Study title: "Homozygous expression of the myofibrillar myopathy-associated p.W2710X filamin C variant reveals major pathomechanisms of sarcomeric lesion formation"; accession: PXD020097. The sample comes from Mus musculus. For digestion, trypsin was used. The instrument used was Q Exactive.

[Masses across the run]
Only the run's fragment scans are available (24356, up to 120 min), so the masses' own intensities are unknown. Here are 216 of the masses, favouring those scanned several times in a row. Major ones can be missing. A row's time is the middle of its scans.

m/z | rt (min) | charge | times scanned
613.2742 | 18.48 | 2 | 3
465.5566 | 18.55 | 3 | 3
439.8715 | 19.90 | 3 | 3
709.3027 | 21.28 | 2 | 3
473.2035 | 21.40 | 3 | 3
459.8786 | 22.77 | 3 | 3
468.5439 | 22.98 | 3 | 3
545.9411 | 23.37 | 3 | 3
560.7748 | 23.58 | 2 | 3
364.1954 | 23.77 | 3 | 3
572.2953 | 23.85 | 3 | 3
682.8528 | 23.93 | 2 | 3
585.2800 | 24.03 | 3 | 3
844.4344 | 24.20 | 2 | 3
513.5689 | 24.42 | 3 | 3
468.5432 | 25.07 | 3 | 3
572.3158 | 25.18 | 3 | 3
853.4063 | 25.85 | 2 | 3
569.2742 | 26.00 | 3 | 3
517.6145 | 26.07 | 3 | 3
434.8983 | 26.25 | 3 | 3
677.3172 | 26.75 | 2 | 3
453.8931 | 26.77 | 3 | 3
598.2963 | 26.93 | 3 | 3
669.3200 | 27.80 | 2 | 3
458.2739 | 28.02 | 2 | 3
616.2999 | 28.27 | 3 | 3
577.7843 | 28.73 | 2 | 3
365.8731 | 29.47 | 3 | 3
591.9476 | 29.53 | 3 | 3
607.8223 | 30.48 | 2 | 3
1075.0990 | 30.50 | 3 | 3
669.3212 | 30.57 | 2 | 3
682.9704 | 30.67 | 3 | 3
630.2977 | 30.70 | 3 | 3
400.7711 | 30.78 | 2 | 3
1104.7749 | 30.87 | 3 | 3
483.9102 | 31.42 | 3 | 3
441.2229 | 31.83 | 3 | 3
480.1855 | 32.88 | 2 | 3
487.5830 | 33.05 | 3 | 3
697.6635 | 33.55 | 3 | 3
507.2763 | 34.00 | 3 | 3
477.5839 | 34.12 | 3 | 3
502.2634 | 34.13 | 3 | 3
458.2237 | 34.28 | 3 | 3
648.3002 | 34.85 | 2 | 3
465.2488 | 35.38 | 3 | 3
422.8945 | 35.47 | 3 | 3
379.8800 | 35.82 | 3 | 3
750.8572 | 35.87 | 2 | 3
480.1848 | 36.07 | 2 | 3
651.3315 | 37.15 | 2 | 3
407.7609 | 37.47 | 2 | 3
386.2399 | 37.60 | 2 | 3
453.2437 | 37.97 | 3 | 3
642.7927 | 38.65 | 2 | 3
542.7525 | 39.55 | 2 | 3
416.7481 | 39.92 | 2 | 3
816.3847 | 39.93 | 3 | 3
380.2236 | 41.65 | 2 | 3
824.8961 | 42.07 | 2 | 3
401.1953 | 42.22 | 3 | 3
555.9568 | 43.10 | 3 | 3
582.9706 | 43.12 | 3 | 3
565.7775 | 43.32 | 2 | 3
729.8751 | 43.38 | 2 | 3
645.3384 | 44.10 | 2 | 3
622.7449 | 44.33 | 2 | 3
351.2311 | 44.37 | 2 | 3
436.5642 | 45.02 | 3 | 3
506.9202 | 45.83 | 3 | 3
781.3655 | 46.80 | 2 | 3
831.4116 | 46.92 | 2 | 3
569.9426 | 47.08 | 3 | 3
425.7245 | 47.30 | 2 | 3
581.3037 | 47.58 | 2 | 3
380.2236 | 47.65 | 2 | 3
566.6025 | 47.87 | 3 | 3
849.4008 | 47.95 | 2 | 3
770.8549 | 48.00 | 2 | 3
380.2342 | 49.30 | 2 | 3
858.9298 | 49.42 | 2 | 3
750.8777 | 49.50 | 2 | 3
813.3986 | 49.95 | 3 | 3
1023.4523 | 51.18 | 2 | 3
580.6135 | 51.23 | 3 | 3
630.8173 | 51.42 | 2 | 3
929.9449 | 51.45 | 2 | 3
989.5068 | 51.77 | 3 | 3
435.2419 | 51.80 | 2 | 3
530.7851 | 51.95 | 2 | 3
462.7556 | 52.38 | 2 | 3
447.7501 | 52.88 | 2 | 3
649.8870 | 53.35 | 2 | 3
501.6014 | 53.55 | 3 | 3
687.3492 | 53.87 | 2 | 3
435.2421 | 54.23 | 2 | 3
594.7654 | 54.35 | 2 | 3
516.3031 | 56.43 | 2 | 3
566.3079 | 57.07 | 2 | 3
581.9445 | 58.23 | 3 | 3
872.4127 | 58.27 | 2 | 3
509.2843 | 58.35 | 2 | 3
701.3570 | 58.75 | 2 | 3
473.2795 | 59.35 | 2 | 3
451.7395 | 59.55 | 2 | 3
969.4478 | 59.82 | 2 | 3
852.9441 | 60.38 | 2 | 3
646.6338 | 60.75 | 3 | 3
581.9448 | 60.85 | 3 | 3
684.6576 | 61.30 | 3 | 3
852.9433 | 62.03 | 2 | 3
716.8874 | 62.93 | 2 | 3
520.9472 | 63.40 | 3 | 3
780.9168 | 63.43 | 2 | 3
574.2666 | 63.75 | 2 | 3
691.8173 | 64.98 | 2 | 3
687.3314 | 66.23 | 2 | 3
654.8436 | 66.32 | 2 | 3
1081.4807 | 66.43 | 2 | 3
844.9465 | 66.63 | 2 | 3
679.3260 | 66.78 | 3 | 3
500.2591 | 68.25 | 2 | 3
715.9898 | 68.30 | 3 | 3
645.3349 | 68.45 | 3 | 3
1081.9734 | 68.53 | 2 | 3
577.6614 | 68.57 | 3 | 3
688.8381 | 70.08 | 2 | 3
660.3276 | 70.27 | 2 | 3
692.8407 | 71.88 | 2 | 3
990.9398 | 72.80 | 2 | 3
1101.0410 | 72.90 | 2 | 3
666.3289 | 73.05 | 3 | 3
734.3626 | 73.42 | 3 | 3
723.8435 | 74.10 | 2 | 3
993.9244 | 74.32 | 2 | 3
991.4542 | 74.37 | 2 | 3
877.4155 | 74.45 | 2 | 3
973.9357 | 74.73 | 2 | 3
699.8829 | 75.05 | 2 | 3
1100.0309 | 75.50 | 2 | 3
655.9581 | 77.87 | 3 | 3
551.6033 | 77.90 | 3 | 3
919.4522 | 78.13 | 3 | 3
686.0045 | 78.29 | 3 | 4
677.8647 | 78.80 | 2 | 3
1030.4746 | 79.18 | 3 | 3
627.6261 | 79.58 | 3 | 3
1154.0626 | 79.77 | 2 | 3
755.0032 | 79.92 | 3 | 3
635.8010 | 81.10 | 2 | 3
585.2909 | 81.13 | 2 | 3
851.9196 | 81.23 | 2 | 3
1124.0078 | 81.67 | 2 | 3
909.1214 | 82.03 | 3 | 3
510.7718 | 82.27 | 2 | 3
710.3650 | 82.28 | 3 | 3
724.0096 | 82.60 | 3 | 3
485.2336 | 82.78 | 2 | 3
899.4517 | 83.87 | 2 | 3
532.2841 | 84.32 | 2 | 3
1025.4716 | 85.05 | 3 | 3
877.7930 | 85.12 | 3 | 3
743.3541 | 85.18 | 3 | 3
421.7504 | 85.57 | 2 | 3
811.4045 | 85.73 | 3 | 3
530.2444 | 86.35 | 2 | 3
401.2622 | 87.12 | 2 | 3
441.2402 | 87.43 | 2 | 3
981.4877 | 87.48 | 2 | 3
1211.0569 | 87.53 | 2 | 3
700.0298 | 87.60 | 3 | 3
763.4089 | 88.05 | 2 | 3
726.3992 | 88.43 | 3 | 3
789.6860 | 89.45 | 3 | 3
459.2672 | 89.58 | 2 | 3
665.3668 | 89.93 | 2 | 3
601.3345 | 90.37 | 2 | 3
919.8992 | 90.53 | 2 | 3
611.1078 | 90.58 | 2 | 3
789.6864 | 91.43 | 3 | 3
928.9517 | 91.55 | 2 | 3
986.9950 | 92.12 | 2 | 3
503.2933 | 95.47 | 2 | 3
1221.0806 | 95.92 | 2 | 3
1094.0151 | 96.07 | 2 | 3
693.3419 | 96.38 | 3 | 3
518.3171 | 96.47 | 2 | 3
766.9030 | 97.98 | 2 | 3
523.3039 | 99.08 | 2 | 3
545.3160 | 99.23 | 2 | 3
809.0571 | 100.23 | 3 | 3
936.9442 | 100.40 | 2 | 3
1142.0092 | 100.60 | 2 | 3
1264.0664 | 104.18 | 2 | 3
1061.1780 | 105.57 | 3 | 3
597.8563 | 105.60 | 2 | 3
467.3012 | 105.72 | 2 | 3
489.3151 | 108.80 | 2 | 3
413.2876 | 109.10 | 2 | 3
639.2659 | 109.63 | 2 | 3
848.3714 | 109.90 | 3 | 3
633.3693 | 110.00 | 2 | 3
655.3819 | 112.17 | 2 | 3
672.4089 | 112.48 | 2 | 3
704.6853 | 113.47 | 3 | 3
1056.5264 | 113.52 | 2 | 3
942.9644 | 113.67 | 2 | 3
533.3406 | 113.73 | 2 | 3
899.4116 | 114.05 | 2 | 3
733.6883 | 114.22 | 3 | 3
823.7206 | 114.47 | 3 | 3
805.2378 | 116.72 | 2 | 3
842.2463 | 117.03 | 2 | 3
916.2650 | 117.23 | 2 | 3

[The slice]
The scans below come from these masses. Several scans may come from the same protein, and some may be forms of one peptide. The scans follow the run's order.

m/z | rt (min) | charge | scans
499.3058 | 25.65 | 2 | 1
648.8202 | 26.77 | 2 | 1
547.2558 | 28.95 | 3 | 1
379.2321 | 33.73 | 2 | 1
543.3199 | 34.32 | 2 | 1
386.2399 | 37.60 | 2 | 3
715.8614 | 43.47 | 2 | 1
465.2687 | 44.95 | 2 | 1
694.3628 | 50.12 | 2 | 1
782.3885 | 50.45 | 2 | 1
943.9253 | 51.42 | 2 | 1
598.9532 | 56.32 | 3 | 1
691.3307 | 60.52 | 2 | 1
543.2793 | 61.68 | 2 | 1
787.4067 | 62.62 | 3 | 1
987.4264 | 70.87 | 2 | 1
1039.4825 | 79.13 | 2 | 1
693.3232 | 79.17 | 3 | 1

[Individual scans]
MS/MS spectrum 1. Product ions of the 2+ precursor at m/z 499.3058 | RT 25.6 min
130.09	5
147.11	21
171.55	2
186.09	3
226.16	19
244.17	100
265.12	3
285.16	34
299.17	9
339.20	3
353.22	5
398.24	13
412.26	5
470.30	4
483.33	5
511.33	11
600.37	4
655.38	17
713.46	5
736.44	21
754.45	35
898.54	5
Peak annotations: 244.17 [y2]; 754.45 [b7]; 285.16 [b3]; 736.44 [b7-H2O]; 147.11 [y1]; 226.16 [y2-H2O]; 398.24 [b4]; 511.33 [b5]; 299.17 [int. GQL]; 898.54 [y8]; 130.09 [y1-NH3]; 412.26 [y7-H2O^2+]; 483.33 [a5]; 713.46 [y6]; 470.30 [int. LLKD]; 600.37 [y5]; 186.09 [int. GQ]
Hits:
- VGQLLKDPK - secure, 99%

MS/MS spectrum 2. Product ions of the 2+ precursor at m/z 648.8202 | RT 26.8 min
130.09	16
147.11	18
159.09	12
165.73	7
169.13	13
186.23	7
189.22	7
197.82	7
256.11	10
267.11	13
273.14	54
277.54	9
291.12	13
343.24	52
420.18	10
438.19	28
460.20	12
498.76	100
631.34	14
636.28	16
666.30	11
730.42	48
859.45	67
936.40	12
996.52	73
Peak annotations: 498.76 [y9^2+]; 996.52 [y9]; 859.45 [y8]; 273.14 [a2]; 343.24 [y3]; 730.42 [y7]; 438.19 [b3]; 147.11 [y1]; 130.09 [y1-NH3]; 631.34 [y6]; 267.11 [int. HE]; 936.40 [b8-H2O]; 159.09 [W immonium]; 666.30 [b5]; 420.18 [b3-H2O]
Hits:
- NWHEVNSSPVK - secure, 99%

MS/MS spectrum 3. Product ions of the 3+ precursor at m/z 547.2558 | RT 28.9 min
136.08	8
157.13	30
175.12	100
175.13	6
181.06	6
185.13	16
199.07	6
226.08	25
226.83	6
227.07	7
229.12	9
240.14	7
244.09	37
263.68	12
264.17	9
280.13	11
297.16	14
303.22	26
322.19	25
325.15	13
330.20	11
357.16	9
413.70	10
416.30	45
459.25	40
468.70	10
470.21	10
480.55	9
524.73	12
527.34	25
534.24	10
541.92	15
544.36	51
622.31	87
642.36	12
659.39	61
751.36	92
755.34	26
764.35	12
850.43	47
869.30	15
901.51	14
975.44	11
Peak annotations: none
Hits: no confident match

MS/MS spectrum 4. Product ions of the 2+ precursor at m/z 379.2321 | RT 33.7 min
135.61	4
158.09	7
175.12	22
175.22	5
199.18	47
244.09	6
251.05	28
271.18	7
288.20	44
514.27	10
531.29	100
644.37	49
Peak annotations: 531.29 [y5]; 644.37 [y6]; 199.18 [a2]; 288.20 [y2]; 175.12 [y1]; 514.27 [y5-NH3]; 271.18 [y2-NH3]; 158.09 [y1-NH3]; 244.09 [int. GAD]
Hits:
- ILGADLR - uncertain, 50%
- IIGADLR - uncertain, 50%
Leucine and isoleucine cannot be told apart here.

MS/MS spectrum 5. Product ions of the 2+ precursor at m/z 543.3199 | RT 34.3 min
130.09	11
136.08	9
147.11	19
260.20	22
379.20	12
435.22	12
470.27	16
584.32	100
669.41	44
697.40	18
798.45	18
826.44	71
Peak annotations: 584.32 [b5]; 826.44 [b7]; 669.41 [a6]; 260.20 [y2]; 147.11 [y1]; 697.40 [b6]; 798.45 [a7]; 470.27 [b4]; 130.09 [y1-NH3]
Hits:
- RALENIELK - secure, 98%

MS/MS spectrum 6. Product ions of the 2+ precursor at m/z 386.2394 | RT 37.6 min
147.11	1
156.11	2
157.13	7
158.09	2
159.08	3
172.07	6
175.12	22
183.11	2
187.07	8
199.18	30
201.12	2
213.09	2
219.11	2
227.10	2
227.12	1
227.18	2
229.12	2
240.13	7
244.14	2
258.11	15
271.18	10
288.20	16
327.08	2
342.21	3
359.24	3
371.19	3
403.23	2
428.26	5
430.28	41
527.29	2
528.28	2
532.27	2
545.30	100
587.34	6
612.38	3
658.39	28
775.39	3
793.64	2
Peak annotations: 545.30 [y5]; 430.28 [y4]; 199.18 [a2]; 658.39 [y6]; 175.12 [y1]; 288.20 [y2]; 258.11 [int. DAA]; 271.18 [y2-NH3]; 187.07 [int. DA]; 371.19 [int. IDAA]; 159.08 [int. DA-CO]; 342.21 [y3-NH3]; 359.24 [y3]; 201.12 [int. ID-CO]; 158.09 [y1-NH3]; 527.29 [y5-H2O]; 528.28 [y5-NH3]; 227.18 [b2]; 229.12 [int. ID]
Hits:
- IIDAALR - secure, 99%

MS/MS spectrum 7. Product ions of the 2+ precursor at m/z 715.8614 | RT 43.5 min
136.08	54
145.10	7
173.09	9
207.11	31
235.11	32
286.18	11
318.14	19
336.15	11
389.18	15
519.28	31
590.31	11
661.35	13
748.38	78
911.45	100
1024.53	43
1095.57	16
Peak annotations: 911.45 [y8]; 748.38 [y7]; 136.08 [Y immonium]; 1024.53 [y9]; 235.11 [b2]; 207.11 [a2]; 519.28 [y4]; 318.14 [b3-H2O]; 1095.57 [y10]; 389.18 [b4-H2O]; 661.35 [y6]; 590.31 [y5]; 286.18 [int. TAL]; 336.15 [b3]; 173.09 [int. AT]; 145.10 [int. AT-CO]
Hits:
- YATALYSAASK[+27.9949]EK - probable, 85%

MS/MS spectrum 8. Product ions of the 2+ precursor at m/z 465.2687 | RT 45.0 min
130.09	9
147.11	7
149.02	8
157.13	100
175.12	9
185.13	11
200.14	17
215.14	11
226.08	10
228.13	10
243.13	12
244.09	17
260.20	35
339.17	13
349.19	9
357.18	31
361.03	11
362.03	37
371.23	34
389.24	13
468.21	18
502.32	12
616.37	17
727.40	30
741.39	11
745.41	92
Peak annotations: 157.13 [a2]; 745.41 [y6]; 260.20 [y2]; 371.23 [y3-H2O]; 357.18 [int. LEN]; 727.40 [y6-H2O]; 200.14 [int. NI-CO]; 616.37 [y5]; 244.09 [int. EN]; 339.17 [int. LEN-H2O]; 389.24 [y3]; 243.13 [int. LE]; 502.32 [y4]; 185.13 [b2]; 215.14 [int. LE-CO]; 228.13 [int. NI]; 226.08 [int. EN-H2O]; 130.09 [y1-NH3]; 147.11 [y1]
Hits:
- ALENIELK - secure, 99%

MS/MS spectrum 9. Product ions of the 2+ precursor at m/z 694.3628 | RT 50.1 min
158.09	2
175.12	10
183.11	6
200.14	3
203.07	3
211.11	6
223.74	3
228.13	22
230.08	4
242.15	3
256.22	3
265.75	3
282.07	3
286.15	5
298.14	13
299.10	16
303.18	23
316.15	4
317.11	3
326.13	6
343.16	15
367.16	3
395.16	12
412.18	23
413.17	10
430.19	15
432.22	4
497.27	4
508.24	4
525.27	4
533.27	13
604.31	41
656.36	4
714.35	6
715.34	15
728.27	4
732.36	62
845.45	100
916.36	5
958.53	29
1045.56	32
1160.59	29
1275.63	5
Peak annotations: 845.45 [y7]; 732.36 [y6]; 604.31 [y5]; 1045.56 [y9]; 1160.59 [y10]; 958.53 [y8]; 412.18 [b4-H2O]; 303.18 [y2]; 228.13 [b2]; 299.10 [int. NDS-H2O]; 343.16 [b3]; 430.19 [b4]; 715.34 [y6-NH3]; 533.27 [y4]; 298.14 [int. DSI-H2O]; 175.12 [y1]; 413.17 [b4-NH3]; 714.35 [y6-H2O]; 211.11 [b2-NH3]; 326.13 [b3-NH3]; 286.15 [y2-NH3]; 316.15 [int. DSI]; 230.08 [int. ND]; 525.27 [b5-H2O]; 656.36 [b6]; 432.22 [y3]; 200.14 [a2]; 203.07 [int. DS]; 242.15 [int. LQ]; 317.11 [int. NDS]; 158.09 [y1-NH3]
Hits:
- LNDSILQATEQR - secure, 99%

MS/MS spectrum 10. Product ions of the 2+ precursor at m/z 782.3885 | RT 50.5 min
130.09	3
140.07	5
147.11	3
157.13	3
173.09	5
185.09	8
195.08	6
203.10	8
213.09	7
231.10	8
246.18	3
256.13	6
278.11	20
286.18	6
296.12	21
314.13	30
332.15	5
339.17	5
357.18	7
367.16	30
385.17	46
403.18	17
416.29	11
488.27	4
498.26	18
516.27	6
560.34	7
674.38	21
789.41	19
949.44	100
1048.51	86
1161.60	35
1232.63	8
Peak annotations: 949.44 [y9]; 1048.51 [y10]; 385.17 [b4-H2O]; 1161.60 [y11]; 314.13 [b3-H2O]; 674.38 [y7]; 789.41 [y8]; 498.26 [b5-H2O]; 403.18 [b4]; 416.29 [y4]; 1232.63 [y12]; 203.10 [a2]; 231.10 [b2]; 213.09 [b2-H2O]; 560.34 [y6]; 516.27 [b5]; 286.18 [int. TAL]; 173.09 [int. TA]; 332.15 [b3]; 488.27 [a5]; 246.18 [y2]; 130.09 [y1-NH3]; 147.11 [y1]
Hits:
- ETTALVC[+57.0215]DNGSGLVK - secure, 99%

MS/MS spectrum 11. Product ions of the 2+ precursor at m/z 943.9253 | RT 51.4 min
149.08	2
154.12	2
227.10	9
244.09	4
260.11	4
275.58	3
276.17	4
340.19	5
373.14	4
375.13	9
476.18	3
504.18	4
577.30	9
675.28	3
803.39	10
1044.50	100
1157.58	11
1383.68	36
Peak annotations: 1044.50 [y10]; 1383.68 [y13]; 1157.58 [y11]; 803.39 [y7]; 227.10 [int. EP]; 577.30 [y5]; 375.13 [b3]; 340.19 [int. PEL]; 260.11 [b2]; 504.18 [b4]; 373.14 [int. QDE]; 244.09 [int. QD]; 276.17 [y2]; 476.18 [a4]
Hits:
- MQDEPELPGSPEATETR - secure, 99%

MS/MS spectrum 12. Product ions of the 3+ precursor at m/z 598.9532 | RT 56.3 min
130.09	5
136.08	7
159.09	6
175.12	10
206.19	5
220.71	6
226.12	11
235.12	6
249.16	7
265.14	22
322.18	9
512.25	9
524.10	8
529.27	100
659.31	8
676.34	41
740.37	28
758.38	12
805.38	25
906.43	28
Peak annotations: 529.27 [y4]; 676.34 [y5]; 906.43 [y7]; 740.37 [b6-H2O]; 805.38 [y6]; 265.14 [y4^2+]; 758.38 [b6]; 226.12 [int. PQ]; 175.12 [y1]; 512.25 [y4-NH3]; 659.31 [b5]; 159.09 [W immonium]
Hits:
- TNKWEVMTEFPQER - secure, 99%

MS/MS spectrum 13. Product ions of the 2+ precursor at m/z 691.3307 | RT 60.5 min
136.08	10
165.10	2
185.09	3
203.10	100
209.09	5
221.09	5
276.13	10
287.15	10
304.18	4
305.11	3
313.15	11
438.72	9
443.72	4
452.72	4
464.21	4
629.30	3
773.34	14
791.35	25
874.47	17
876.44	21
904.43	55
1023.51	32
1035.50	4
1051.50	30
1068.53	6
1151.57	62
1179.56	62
Peak annotations: 203.10 [y2]; 1151.57 [a9]; 1179.56 [b9]; 904.43 [b7]; 1023.51 [a8]; 1051.50 [b8]; 791.35 [b6]; 876.44 [a7]; 773.34 [b6-H2O]; 313.15 [y3-H2O]; 276.13 [int. FQ]; 287.15 [b2-NH3]; 304.18 [b2]; 452.72 [b7^2+]; 464.21 [b3]; 443.72 [b7-H2O^2+]; 185.09 [y2-H2O]
Hits:
- FRC[+57.0215]PETLFQPS - secure, 99%

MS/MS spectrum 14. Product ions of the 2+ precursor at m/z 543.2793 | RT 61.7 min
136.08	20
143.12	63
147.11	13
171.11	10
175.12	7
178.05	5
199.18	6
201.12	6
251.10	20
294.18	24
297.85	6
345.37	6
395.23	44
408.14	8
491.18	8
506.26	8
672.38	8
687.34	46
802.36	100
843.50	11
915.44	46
Peak annotations: none
Hits: no reliable match

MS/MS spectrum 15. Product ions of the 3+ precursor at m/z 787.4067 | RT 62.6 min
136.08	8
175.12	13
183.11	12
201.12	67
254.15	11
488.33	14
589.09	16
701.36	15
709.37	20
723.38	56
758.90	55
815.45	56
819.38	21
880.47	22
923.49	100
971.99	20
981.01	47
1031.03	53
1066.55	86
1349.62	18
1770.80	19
Peak annotations: 923.49 [y16^2+]; 1066.55 [y19^2+]; 201.12 [a2]; 815.45 [y14^2+]; 758.90 [y13^2+]; 1031.03 [y18^2+]; 971.99 [y17-NH3^2+]; 709.37 [y12^2+]; 175.12 [y1]
Hits:
- EVATNSELVQSGK[+27.9949]SEISELRR - outside chance, 15%
- EVATNSELVQS[+27.9949]GKSEISELRR - outside chance, 5%
- EVATNSELVQSGKSEIS[+27.9949]ELRR - outside chance, 5%
- EVATNSELVQSGKS[+27.9949]EISELRR - outside chance, 5%
Too few site-determining ions to place the modification firmly.

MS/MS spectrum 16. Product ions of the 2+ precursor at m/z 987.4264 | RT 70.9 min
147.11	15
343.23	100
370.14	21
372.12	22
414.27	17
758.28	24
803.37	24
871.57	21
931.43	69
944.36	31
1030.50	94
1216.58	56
Peak annotations: 343.23 [y3]; 1030.50 [y9]; 931.43 [y8]; 1216.58 [y10]; 944.36 [b8]; 803.37 [y7]; 758.28 [b7]; 372.12 [b3]; 414.27 [y4]; 147.11 [y1]
Hits:
- C[+39.9949]EVGTNNWVQC[+57.0215]NDAPVK - favoured, 70%

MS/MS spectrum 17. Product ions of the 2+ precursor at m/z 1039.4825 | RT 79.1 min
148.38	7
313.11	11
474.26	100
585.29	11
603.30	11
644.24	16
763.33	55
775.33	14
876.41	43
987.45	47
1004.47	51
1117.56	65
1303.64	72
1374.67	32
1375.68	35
Peak annotations: 474.26 [y4]; 1303.64 [y10]; 1117.56 [y9]; 763.33 [y6]; 1004.47 [y8]; 987.45 [y8-NH3]; 876.41 [y7]; 1375.68 [y11 isotope]; 1374.67 [y11]; 775.33 [b8]; 585.29 [y5-H2O]; 603.30 [y5]
Hits:
- IGGSEEMAWLQIC[+57.0215]EPTEK - probable, 90%

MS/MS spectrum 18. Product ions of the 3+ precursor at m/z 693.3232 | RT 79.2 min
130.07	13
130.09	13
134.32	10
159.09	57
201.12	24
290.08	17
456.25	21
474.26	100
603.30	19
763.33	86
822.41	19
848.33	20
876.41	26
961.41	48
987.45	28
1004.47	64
The same neutral mass as scan 17, at another charge and at about the same time. The peaks in common include scan 17's y4, y5, y6, y7 and y8.
Peak annotations: 474.26 [y4]; 763.33 [y6]; 1004.47 [y8]; 159.09 [W immonium]; 961.41 [b9]; 987.45 [y8-NH3]; 876.41 [y7]; 456.25 [y4-H2O]; 603.30 [y5]; 290.08 [int. C[+57.0215]E]; 130.09 [y1-NH3]; 130.07 [y2-NH3^2+]
Hits:
- IGGSEEMAWLQIC[+57.0215]EPTEK - probable, 90%

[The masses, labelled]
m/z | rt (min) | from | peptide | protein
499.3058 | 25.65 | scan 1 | VGQLLKDPK | Atp5po
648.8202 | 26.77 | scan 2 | NWHEVNSSPVK | Myom2
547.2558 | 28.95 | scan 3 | no label | -
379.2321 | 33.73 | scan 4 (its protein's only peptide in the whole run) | ILGADLR (I or L uncertain) | Lcmt2 (rests on one peptide)
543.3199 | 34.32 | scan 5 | RALENIELK | Rpl3l
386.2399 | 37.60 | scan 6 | IIDAALR | Cox5a
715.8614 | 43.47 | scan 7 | YATALYSAASK[+27.9949]EK | Atp5po
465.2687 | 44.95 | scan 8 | ALENIELK | Rpl3l
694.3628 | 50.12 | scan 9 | LNDSILQATEQR | Dsp
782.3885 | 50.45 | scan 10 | ETTALVC[+57.0215]DNGSGLVK | Acta1 (or a close relative)
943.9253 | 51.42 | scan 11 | MQDEPELPGSPEATETR | Jsrp1
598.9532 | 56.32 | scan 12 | TNKWEVMTEFPQER | Klhl41
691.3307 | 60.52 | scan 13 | FRC[+57.0215]PETLFQPS | Acta1 (or a close relative)
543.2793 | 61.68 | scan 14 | no label | -
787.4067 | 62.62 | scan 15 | EVATNSELVQSGK[+27.9949]SEISELRR (only a guess) | KRT14 of Homo sapiens (or a close relative), a contaminant, if the peptide is right
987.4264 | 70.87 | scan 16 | C[+39.9949]EVGTNNWVQC[+57.0215]NDAPVK (uncertain) | Myom2, if the peptide is right
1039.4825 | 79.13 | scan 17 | IGGSEEMAWLQIC[+57.0215]EPTEK | Myom2
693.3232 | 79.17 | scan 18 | IGGSEEMAWLQIC[+57.0215]EPTEK | Myom2

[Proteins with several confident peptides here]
- Scans 1 and 7: 2 peptides of ATP synthase peripheral stalk subunit OSCP, mitochondrial (Atp5po, Q9DB20). These scans cover residues 41-53 and 65-73 of its 213 residues.
- Scans 2, 17 and 18: 2 peptides of Myomesin 2 (Myom2, Q14BI5). These scans cover residues 756-766 and 1279-1296 of its 1463 residues. Scan 16 may belong here too.
- Scans 5 and 8: 2 peptides of Large ribosomal subunit protein uL3-like (Rpl3l, E9PWZ3). These scans cover residues 358-366 of its 407 residues.
- Scans 10 and 13: 2 peptides of Actin, alpha skeletal muscle (Acta1, P68134). These scans cover residues 6-20 and 257-267 of its 377 residues. Each could also come from a close relative.